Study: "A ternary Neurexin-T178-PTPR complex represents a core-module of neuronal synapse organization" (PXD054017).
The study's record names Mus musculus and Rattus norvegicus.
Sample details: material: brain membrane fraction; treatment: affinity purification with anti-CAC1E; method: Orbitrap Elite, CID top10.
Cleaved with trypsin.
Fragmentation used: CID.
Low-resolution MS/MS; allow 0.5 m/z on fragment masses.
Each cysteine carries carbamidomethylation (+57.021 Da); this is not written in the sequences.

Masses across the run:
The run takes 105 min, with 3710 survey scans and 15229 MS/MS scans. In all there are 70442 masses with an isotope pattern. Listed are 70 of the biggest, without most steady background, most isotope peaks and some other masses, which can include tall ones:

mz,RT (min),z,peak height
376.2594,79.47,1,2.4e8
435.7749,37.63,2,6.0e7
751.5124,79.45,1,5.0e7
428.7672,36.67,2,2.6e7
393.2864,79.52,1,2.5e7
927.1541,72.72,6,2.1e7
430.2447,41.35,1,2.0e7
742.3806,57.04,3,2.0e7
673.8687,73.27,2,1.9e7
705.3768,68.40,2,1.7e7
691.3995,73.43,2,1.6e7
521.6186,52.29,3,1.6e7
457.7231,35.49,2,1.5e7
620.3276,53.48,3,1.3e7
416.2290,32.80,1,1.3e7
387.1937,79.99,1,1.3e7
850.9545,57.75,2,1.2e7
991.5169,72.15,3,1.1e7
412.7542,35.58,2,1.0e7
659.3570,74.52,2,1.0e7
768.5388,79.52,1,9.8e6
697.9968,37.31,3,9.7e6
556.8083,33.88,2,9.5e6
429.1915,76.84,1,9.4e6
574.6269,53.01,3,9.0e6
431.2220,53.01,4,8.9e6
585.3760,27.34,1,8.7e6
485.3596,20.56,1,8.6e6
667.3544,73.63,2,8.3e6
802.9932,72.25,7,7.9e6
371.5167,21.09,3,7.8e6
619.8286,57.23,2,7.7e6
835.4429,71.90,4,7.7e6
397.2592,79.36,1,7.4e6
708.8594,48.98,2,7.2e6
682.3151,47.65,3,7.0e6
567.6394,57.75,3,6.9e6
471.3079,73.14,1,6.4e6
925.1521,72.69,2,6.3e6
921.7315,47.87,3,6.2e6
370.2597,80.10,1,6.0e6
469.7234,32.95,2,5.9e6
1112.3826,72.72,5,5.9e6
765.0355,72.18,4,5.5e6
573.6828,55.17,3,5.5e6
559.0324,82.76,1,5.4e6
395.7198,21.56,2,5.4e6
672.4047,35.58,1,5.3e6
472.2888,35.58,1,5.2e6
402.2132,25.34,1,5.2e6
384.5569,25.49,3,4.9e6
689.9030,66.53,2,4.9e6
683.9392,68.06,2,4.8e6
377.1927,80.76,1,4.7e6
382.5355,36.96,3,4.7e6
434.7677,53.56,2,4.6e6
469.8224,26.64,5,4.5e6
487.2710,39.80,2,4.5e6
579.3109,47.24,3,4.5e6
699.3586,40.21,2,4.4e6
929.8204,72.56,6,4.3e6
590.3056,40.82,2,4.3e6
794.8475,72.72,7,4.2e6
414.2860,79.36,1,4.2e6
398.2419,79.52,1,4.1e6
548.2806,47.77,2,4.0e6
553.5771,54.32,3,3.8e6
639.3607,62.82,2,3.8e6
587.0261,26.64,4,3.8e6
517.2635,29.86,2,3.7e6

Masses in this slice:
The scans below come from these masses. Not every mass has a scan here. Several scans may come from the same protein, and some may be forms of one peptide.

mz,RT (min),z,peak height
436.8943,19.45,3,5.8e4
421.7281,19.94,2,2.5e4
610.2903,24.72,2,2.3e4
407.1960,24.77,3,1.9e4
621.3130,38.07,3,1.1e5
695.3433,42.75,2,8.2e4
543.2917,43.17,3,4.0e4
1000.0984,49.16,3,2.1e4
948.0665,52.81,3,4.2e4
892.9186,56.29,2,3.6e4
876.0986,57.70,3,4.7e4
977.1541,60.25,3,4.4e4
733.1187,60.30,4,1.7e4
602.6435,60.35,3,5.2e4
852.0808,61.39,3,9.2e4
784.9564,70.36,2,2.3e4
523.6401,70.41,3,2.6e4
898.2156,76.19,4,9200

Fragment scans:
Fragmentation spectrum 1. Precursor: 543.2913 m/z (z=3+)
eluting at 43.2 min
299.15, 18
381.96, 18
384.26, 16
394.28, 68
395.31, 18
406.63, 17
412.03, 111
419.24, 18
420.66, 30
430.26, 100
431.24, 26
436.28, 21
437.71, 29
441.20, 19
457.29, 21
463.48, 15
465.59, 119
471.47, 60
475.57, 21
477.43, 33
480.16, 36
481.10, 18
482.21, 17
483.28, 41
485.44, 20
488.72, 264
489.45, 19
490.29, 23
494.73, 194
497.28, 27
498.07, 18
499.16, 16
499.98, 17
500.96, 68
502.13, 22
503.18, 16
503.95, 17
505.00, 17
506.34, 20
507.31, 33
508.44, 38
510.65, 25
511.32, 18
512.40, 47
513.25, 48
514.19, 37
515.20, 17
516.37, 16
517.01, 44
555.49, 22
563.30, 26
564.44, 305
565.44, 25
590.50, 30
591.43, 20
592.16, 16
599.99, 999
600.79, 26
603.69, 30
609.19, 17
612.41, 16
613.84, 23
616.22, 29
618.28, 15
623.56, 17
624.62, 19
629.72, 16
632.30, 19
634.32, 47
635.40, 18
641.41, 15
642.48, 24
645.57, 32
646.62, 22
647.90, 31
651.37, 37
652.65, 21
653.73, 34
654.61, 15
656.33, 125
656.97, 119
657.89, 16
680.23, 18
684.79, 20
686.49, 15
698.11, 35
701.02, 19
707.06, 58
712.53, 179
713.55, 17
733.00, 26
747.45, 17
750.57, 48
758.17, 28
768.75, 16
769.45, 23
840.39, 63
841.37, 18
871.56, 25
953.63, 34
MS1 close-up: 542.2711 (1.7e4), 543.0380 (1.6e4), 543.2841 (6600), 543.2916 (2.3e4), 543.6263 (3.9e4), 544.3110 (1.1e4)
Ion assignments:
564.44 → y10++
599.99 → y11++
656.33 → y12++
430.26 → b5
840.39 → b10
634.32 → y5-NH3
465.59 → y13-H2O+++
494.73 → y14-H2O+++
483.28 → b6-H2O
431.24 → b5 isotope
635.40 → y5-NH3 isotope
841.37 → b10 isotope
Match: GASTLAAPNGHYILSR
Confidence in the match: 99%

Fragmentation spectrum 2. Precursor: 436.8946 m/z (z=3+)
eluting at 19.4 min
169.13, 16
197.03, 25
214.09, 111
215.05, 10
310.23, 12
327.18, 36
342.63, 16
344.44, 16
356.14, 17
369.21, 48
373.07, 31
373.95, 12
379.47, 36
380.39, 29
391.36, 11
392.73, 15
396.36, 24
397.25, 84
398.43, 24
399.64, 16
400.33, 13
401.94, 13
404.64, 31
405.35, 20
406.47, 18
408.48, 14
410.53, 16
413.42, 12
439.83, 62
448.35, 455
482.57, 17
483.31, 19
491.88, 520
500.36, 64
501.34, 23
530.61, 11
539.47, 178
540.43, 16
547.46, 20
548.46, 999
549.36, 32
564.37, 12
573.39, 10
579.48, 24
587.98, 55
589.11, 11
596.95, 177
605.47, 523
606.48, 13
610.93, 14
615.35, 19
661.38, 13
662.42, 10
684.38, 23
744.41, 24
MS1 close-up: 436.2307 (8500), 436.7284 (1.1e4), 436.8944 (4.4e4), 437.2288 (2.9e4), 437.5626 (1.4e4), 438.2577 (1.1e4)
Ion assignments:
547.46 → y5
684.38 → y6
448.35 → y8++
491.88 → y9++
548.46 → y10++
605.47 → y11++
214.09 → b2
327.18 → b3
539.47 → y10-H2O++
197.03 → b2-NH3
397.25 → b4-NH3
744.41 → b7-H2O
398.43 → b4-NH3 isotope
Match: VNLSPNHNQSAK
Confidence in the match: 95%

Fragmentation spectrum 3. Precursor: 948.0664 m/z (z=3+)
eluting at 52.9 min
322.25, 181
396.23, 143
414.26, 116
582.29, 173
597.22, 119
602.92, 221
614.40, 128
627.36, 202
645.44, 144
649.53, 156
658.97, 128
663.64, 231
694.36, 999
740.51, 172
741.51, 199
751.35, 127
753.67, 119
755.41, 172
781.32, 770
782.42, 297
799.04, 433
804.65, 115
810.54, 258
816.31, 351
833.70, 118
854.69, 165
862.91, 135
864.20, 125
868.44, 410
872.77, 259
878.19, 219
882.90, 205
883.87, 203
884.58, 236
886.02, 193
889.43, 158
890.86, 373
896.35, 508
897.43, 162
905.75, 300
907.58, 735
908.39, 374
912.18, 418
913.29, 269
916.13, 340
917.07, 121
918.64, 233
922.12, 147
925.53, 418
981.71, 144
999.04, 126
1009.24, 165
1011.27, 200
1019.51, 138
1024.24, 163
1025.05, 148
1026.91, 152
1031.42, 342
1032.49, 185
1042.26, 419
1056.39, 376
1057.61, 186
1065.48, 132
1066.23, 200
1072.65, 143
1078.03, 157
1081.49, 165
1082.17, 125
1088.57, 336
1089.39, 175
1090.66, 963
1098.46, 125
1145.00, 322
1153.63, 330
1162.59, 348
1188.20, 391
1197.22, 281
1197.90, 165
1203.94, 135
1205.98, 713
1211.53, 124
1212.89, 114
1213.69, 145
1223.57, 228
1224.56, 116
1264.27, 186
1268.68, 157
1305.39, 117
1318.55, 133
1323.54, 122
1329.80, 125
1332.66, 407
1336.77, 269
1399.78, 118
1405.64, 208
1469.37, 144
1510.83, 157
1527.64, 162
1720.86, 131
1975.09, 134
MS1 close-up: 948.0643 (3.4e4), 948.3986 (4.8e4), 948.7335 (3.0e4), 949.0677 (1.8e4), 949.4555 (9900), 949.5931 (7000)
Ion assignments:
322.25 → y2
597.22 → y4
694.36 → y5
781.32 → y6
868.44 → y7
925.53 → y8
1088.57 → y9
1332.66 → y11
810.54 → y14++
912.18 → y16++
1042.26 → y19++
1090.66 → y20++
1162.59 → y22++
1205.98 → y23++
1019.51 → b12
1223.57 → b14
1336.77 → b15
1510.83 → b17
878.19 → b19++
1031.42 → b22++
1197.22 → y23-H2O++
414.26 → b5-H2O
645.44 → b8-H2O
804.65 → b18-H2O++
1066.23 → b23-H2O++
782.42 → y6 isotope
1089.39 → y9 isotope
1224.56 → b14 isotope
Match: SSASVSGSPSDGGFISSDEYGSSPCDFR
Confidence in the match: 99%

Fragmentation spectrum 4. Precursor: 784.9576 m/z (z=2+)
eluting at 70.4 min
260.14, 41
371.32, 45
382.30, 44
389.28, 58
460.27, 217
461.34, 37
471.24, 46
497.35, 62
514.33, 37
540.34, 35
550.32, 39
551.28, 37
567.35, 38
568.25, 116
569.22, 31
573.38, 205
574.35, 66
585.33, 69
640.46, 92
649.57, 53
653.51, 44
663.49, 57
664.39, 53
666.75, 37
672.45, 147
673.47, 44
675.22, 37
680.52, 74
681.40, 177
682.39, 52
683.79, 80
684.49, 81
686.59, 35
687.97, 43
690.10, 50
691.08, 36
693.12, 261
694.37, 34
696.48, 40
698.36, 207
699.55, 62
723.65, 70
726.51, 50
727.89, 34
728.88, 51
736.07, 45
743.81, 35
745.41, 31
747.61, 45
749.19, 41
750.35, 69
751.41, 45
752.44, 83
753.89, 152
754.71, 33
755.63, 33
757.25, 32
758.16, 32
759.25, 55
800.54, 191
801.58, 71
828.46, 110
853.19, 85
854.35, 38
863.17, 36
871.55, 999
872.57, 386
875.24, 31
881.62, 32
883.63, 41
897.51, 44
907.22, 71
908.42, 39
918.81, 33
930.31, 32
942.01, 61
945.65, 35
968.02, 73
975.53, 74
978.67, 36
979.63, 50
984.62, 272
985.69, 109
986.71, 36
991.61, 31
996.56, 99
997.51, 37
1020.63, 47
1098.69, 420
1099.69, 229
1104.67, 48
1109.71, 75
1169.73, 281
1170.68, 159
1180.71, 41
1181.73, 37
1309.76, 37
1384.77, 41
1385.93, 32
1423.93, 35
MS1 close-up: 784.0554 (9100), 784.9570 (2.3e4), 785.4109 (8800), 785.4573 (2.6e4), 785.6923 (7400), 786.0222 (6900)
Ion assignments:
260.14 → y2
389.28 → y3
460.27 → y4
573.38 → y5
672.45 → y6
800.54 → y7
871.55 → y8
984.62 → y9
1098.69 → y10
1169.73 → y11
1384.77 → y13
693.12 → y13++
471.24 → b5
585.33 → b6
698.36 → b7
897.51 → b9
996.56 → b10
1109.71 → b11
1180.71 → b12
1309.76 → b13
371.32 → y3-H2O
640.46 → y12-H2O++
382.30 → b4-H2O
567.35 → b6-H2O
568.25 → b6-NH3
681.40 → b7-NH3
752.44 → b8-NH3
979.63 → b10-NH3
461.34 → y4 isotope
569.22 → b6-NH3 isotope
574.35 → y5 isotope
673.47 → y6 isotope
682.39 → b7-NH3 isotope
699.55 → b7 isotope
801.58 → y7 isotope
872.57 → y8 isotope
985.69 → y9 isotope
997.51 → b10 isotope
1099.69 → y10 isotope
1170.68 → y11 isotope
1181.73 → b12 isotope
1385.93 → y13 isotope
Match: LASQANIAQVLAELK
Confidence in the match: 99%

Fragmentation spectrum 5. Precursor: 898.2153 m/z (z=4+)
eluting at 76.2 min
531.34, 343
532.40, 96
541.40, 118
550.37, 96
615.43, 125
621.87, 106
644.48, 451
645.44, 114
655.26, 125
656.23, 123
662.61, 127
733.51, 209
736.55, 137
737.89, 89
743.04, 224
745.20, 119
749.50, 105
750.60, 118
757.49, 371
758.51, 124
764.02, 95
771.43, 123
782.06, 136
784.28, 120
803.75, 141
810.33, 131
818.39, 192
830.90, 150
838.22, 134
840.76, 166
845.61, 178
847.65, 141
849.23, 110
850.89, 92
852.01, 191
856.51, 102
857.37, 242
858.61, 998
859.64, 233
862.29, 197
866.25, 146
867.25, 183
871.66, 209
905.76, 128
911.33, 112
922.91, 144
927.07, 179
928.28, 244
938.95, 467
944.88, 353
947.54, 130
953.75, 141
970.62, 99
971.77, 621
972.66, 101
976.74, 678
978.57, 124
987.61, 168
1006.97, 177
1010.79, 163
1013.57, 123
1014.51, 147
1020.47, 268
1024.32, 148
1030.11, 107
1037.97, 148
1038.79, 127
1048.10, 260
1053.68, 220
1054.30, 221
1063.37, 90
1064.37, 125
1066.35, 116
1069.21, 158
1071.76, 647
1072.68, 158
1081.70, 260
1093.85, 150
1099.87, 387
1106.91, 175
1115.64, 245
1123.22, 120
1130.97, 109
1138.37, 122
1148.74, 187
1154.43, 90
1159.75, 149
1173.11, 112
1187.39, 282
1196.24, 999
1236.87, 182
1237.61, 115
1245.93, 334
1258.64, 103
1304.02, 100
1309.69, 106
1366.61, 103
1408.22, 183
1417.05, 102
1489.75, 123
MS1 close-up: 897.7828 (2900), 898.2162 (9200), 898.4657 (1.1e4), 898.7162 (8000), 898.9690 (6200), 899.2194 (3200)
Ion assignments:
531.34 → y5
644.48 → y6
757.49 → y7
858.61 → y8
971.77 → y9
1099.87 → y10
1245.93 → y22++
771.43 → b7
1013.57 → b9
1489.75 → b13
1037.97 → b18++
1366.61 → b24++
1081.70 → b19++ or y10-H2O
532.40 → y5 isotope
645.44 → y6 isotope
758.51 → y7 isotope
859.64 → y8 isotope
972.66 → y9 isotope
Match: IDNADELLESFLEGFHDESTQ[+0.9840]VQLTLLTAIVK
Confidence in the match: 70%
Next best: IDNADELLESFLEGFHDESTQVQLTLLTAIVK via the M+1 peak (20%)
The extra dalton could be deamidation or an isotope peak.

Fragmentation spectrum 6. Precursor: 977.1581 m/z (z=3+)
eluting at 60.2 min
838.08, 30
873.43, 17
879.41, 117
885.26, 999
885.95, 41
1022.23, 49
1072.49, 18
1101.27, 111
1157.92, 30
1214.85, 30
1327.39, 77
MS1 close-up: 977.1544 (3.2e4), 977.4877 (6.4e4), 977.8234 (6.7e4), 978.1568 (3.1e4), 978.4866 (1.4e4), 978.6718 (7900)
Ion assignments:
838.08 → y16++
1022.23 → y20++
1101.27 → y22++
1157.92 → y23++
1214.85 → y24++
1327.39 → y27++
885.26 → y27+++
879.41 → y27-H2O+++
Match: YIPGANLGTSPALPGDEAAGAADLDNRFR
Confidence in the match: 90%

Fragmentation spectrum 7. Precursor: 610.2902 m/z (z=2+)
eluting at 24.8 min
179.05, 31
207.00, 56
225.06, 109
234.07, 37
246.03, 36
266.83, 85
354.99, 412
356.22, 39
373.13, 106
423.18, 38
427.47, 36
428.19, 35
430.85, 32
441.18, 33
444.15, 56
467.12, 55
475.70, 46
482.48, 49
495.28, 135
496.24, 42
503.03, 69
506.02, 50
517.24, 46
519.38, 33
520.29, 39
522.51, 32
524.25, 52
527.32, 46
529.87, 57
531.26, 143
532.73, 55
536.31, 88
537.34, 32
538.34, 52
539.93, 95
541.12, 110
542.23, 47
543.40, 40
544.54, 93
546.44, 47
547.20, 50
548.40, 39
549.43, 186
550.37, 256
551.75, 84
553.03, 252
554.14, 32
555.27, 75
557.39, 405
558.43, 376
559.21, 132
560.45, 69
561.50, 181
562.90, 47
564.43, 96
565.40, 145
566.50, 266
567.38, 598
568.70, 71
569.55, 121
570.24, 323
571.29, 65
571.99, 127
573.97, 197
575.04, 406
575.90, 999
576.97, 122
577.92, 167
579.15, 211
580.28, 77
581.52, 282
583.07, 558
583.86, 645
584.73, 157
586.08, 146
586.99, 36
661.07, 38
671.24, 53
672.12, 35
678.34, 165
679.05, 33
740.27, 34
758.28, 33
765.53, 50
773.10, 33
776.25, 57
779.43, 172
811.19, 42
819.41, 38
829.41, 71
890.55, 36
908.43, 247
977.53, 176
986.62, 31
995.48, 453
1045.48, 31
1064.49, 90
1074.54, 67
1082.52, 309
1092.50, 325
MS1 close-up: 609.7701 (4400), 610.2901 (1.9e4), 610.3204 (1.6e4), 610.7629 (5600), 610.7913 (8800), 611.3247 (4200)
Ion assignments:
373.13 → y3
531.26 → y5
678.34 → y6
779.43 → y7
908.43 → y8
995.48 → y9
1082.52 → y10
225.06 → b2
441.18 → b4
776.25 → b7
1045.48 → b10
1064.49 → y10-H2O
207.00 → b2-H2O
423.18 → b4-H2O
524.25 → b5-H2O
671.24 → b6-H2O
758.28 → b7-H2O
829.41 → b8-H2O
Match: HSSETFSAPTR
Confidence in the match: 99%

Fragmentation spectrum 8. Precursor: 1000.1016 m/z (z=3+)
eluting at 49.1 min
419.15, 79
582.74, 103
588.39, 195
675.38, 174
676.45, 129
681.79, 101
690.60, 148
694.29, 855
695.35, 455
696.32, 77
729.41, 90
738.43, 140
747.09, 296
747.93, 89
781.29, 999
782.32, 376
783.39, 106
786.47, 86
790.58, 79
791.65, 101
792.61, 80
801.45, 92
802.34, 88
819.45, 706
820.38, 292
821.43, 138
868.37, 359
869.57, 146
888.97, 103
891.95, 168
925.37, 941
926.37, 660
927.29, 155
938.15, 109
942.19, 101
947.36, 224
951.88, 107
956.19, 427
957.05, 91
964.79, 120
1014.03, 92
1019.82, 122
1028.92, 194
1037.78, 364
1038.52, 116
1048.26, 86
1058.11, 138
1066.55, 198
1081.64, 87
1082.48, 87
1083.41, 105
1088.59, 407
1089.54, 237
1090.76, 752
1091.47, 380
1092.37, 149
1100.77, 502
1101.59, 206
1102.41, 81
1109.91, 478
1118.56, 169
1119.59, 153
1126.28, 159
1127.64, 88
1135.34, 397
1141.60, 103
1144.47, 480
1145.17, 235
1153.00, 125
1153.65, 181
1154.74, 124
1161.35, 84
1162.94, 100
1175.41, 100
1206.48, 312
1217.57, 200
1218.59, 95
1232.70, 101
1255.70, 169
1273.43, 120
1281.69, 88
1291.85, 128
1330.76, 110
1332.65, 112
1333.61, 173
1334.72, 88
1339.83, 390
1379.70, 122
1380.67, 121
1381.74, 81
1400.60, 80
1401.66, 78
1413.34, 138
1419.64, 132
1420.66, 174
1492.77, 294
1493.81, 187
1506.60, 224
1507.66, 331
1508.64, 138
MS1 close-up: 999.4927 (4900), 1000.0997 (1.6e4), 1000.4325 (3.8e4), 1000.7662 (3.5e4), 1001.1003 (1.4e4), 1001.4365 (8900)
Against scan 3, this peptide measures about 156.11 Da heavier. Recurring here: that scan's y5, y6, y7, y8, y9, y11, y20++ and y22++. Shifted by that mass, divided by the ion's charge: scan 3's b14 to 1379.70 (b15 here), b15 to 1492.77 (b16 here), b19++ to 956.19 (b20++ here), b22++ to 1109.91 (b23++ here).
Ion assignments:
694.29 → y5
781.29 → y6
868.37 → y7
925.37 → y8
1088.59 → y9
1217.57 → y10
1332.65 → y11
1419.64 → y12
1506.60 → y13
1090.76 → y20++
1162.94 → y22++
1206.48 → y23++
1255.70 → y24++
675.38 → b7
819.45 → b9
1118.56 → b12
1379.70 → b15
690.60 → b15++
1492.77 → b16
747.09 → b16++
790.58 → b17++
956.19 → b20++
1037.78 → b21++
1109.91 → b23++
1153.00 → b24++
1281.69 → b26++
419.15 → y3-H2O
588.39 → b6 or b13++
695.35 → y5 isotope
782.32 → y6 isotope
820.38 → b9 isotope
869.57 → y7 isotope
926.37 → y8 isotope
1089.54 → y9 isotope
1218.59 → y10 isotope
1380.67 → b15 isotope
1493.81 → b16 isotope
Match: RSSASVSGSPSDGGFISSDEYGSSPCDFR
Confidence in the match: 99%

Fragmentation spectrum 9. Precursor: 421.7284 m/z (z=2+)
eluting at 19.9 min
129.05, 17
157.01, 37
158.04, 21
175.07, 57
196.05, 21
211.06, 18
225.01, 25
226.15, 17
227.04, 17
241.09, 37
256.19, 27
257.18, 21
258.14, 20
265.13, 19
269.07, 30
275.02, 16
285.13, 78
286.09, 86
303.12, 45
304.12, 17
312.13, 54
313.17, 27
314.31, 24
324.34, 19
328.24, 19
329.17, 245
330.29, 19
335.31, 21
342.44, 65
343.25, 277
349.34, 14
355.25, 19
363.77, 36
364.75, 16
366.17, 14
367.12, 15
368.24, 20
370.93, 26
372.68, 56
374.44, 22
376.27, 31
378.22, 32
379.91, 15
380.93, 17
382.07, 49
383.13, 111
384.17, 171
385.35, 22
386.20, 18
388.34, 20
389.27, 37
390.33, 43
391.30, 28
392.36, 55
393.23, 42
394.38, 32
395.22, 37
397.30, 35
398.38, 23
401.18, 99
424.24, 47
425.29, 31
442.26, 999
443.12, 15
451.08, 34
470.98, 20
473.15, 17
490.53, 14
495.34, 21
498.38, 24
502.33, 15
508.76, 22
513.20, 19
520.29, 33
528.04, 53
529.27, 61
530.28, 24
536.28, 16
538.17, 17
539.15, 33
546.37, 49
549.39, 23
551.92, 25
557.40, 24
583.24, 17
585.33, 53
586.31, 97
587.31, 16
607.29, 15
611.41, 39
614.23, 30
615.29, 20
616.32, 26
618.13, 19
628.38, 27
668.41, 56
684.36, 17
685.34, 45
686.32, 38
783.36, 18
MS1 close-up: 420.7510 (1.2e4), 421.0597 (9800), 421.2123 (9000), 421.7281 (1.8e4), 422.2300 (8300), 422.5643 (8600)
Ion assignments:
175.07 → y1
442.26 → y4
286.09 → b2
401.18 → b3
269.07 → b2-NH3
383.13 → b3-H2O
384.17 → b3-NH3
385.35 → b3-NH3 isotope
443.12 → y4 isotope
Match: REDPLGR
Confidence in the match: 99%

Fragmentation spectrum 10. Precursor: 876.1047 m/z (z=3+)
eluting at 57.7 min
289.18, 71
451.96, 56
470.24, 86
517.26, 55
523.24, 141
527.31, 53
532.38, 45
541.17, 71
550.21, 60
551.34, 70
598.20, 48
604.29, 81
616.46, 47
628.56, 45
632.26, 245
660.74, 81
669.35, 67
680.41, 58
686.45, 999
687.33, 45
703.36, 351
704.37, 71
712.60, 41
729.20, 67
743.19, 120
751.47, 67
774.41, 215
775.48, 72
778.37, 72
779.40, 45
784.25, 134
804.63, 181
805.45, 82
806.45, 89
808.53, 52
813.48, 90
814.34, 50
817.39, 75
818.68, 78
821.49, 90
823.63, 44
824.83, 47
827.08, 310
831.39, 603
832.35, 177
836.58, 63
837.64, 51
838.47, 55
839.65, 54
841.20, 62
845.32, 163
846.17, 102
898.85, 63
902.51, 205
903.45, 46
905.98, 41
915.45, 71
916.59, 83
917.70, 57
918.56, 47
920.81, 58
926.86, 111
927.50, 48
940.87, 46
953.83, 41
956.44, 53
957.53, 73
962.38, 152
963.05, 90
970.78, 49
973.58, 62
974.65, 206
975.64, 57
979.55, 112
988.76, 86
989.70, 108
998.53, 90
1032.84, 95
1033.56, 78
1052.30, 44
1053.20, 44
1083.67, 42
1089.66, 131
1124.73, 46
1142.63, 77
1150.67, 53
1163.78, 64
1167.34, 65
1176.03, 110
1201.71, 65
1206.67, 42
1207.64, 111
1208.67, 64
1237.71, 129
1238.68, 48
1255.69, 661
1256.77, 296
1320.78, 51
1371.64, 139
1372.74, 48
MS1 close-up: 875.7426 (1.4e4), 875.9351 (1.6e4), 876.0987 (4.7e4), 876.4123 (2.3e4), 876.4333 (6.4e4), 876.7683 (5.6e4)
Ion assignments:
289.18 → y2
517.26 → y4
632.26 → y5
703.36 → y6
774.41 → y7
831.39 → y8
902.51 → y9
973.58 → y10
1371.64 → y14
686.45 → y14++
743.19 → y15++
778.37 → y16++
827.08 → y17++
1176.03 → y25++
616.46 → b6
974.65 → b10
1142.63 → b12
1255.69 → b13
926.86 → b20++
962.38 → b21++
813.48 → y8-H2O
1089.66 → y23-H2O++
957.53 → b10-NH3
1237.71 → b13-H2O
704.37 → y6 isotope
775.48 → y7 isotope
814.34 → y8-H2O isotope
832.35 → y8 isotope
903.45 → y9 isotope
975.64 → b10 isotope
1256.77 → b13 isotope
1372.74 → y14 isotope
Match: YIPGANLGTSPALPGDEAAGAADLDNR
Confidence in the match: 90%

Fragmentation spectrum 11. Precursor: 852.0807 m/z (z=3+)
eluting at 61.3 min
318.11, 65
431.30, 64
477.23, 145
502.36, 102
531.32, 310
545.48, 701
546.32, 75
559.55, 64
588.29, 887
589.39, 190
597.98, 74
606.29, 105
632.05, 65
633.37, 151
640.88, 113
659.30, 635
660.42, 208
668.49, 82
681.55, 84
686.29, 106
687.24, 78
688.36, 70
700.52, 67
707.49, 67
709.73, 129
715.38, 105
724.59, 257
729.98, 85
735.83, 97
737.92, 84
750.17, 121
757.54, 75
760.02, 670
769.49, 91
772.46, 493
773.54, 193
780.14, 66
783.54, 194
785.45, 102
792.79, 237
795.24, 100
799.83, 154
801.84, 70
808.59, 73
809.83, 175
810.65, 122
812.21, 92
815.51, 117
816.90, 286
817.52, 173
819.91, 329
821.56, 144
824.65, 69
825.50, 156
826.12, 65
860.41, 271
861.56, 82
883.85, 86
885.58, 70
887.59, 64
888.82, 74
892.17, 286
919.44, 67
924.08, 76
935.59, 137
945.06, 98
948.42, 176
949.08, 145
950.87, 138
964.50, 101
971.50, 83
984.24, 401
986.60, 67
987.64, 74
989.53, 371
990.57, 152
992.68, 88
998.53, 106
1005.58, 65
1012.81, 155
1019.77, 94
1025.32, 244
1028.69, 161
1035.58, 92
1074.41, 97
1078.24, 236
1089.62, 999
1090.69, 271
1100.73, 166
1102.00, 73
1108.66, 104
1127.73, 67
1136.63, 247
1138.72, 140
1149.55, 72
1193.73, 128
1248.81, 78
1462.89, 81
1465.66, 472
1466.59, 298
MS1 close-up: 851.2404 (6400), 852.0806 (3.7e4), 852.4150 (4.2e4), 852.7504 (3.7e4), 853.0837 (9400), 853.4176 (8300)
Ion assignments:
531.32 → y5
588.29 → y6
659.30 → y7
772.46 → y8
935.59 → y9
992.68 → y10
1089.62 → y11
545.48 → y11++
681.55 → y14++
783.54 → y16++
633.37 → b6
860.41 → b8
989.53 → b9
1136.63 → b10
640.88 → b12++
1465.66 → b14
892.17 → b17++
948.42 → b18++
984.24 → b19++
1012.81 → b20++
971.50 → b9-H2O
632.05 → b12-H2O++
724.59 → b14-H2O++
589.39 → y6 isotope
660.42 → y7 isotope
773.54 → y8 isotope
861.56 → b8 isotope
990.57 → b9 isotope
1090.69 → y11 isotope
1466.59 → b14 isotope
Match: SPGEYVNIEFGSGQPGYLAGPATSR
Confidence in the match: 99%

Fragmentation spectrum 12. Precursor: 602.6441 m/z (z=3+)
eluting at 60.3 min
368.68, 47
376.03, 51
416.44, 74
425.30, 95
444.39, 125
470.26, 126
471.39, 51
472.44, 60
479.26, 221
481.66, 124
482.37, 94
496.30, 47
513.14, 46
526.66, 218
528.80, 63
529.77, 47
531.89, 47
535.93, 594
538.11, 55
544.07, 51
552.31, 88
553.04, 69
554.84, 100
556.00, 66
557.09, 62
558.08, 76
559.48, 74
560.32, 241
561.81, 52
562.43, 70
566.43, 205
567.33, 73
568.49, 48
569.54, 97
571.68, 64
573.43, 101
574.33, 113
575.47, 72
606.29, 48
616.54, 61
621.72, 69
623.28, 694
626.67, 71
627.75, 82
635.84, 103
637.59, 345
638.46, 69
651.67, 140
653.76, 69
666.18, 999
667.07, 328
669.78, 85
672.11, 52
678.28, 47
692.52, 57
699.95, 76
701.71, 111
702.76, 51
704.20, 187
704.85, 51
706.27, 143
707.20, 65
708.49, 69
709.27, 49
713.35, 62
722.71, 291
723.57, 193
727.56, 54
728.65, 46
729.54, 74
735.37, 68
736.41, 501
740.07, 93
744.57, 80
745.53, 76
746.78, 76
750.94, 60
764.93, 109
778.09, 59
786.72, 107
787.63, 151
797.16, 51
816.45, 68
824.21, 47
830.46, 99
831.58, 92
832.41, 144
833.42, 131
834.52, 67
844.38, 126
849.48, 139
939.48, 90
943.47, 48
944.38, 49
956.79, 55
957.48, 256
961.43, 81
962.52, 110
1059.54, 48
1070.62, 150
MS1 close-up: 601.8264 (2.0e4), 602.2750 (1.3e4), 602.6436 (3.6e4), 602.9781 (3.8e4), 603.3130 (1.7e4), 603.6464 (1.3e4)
Ion assignments:
623.28 → y5
736.41 → y6
849.48 → y7
425.30 → y7++
962.52 → y8
844.38 → b7
957.48 → b8
479.26 → b8++
1070.62 → b9
535.93 → b9++
635.84 → b11++
832.41 → y7-NH3
939.48 → b8-H2O
470.26 → b8-H2O++
Match: EHSIETFLILSCTQK
Confidence in the match: 99%

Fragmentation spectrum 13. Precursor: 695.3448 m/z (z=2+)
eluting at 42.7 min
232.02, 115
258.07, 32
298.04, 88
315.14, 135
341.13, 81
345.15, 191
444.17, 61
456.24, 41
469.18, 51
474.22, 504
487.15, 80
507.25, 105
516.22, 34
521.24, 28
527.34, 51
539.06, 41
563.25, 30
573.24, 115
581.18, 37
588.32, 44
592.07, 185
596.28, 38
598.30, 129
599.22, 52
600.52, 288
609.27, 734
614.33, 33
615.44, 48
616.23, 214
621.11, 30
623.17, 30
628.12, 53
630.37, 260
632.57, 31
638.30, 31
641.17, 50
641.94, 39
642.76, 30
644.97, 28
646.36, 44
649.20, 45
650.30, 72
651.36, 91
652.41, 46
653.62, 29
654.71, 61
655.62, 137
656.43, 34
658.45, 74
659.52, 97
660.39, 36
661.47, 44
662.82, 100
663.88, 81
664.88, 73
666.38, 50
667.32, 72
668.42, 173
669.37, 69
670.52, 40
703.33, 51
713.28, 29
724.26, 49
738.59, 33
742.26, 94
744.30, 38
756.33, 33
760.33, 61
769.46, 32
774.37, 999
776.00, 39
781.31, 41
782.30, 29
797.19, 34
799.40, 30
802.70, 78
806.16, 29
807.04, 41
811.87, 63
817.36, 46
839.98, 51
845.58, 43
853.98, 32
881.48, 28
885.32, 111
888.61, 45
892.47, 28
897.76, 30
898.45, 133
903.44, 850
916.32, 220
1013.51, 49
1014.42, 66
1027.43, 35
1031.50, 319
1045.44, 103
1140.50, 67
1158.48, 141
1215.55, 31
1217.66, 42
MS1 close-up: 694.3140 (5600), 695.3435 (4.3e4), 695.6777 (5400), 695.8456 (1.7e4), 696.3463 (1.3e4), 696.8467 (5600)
Ion assignments:
232.02 → y2
345.15 → y3
474.22 → y4
573.24 → y5
630.37 → y6
774.37 → y8
903.44 → y9
1031.50 → y10
609.27 → y11++
487.15 → b4
616.23 → b5
703.33 → b6
760.33 → b7
817.36 → b8
916.32 → b9
1045.44 → b10
1158.48 → b11
1215.55 → b12
456.24 → y4-H2O
756.33 → y8-H2O
885.32 → y9-H2O
1013.51 → y10-H2O
1014.42 → y10-NH3
507.25 → y10-H2O++
341.13 → b3-H2O
469.18 → b4-H2O
598.30 → b5-H2O
742.26 → b7-H2O
799.40 → b8-H2O
898.45 → b9-H2O
1027.43 → b10-H2O
1140.50 → b11-H2O
588.32 → a5
Match: ATWQESGGVELGR
Confidence in the match: 99%

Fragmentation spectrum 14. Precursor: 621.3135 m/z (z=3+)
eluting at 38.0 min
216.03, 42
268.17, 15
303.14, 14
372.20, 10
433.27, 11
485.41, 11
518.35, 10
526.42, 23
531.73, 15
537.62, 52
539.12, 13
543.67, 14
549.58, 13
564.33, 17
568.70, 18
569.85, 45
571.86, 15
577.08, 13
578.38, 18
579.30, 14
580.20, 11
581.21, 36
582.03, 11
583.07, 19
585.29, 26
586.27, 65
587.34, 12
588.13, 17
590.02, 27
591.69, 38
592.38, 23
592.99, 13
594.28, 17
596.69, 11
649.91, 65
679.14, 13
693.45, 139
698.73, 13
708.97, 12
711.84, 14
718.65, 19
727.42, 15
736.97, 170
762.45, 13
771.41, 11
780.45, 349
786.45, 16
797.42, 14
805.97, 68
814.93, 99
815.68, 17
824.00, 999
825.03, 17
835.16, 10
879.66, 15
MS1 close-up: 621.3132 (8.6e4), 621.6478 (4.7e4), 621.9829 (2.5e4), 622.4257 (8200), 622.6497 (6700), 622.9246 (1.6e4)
Ion assignments:
526.42 → y9++
569.85 → y10++
649.91 → y11++
693.45 → y12++
736.97 → y13++
780.45 → y14++
824.00 → y15++
592.38 → y16+++
216.03 → b2
814.93 → y15-H2O++
Match: SQSSSSCSNPISVPLRR
Confidence in the match: 99%

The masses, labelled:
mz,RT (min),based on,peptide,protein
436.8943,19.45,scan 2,VNLSPNHNQSAK,Irs1
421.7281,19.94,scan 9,REDPLGR,Ajm1
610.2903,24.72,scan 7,HSSETFSAPTR,Irs1
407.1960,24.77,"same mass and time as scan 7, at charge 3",HSSETFSAPTR,Irs1
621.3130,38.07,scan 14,SQSSSSCSNPISVPLRR,Irs1
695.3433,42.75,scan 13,ATWQESGGVELGR,Irs1
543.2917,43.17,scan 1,GASTLAAPNGHYILSR,Irs1
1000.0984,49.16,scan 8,RSSASVSGSPSDGGFISSDEYGSSPCDFR,Irs1
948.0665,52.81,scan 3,SSASVSGSPSDGGFISSDEYGSSPCDFR,Irs1
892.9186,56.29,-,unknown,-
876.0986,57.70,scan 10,YIPGANLGTSPALPGDEAAGAADLDNR,Irs1
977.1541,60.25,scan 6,YIPGANLGTSPALPGDEAAGAADLDNRFR,Irs1
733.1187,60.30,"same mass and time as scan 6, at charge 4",YIPGANLGTSPALPGDEAAGAADLDNRFR,Irs1
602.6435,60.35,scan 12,EHSIETFLILSCTQK,Adcy5
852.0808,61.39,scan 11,SPGEYVNIEFGSGQPGYLAGPATSR,Irs1
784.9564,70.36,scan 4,LASQANIAQVLAELK,Ap2b1 (or a close relative)
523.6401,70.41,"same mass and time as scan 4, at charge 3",LASQANIAQVLAELK,Ap2b1 (or a close relative)
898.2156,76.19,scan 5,IDNADELLESFLEGFHDESTQ[+0.9840]VQLTLLTAIVK (uncertain),Ap2b1

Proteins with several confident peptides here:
- Scans 1, 2, 3, 6, 7, 8, 10, 11, 13 and 14: 10 peptides of Insulin receptor substrate 1 (Irs1, P35569, Mus musculus). These scans cover residues 265-281, 406-434, 467-482, 489-517, 887-911, 946-958, 1071-1082 and 1095-1105 of its 1233 residues.
- Scans 4 and 5: 2 peptides of AP-2 complex subunit beta (Ap2b1, Q9DBG3, Mus musculus). These scans cover residues 345-359 and 459-490 of its 937 residues. 1 of the peptides could also come from a close relative.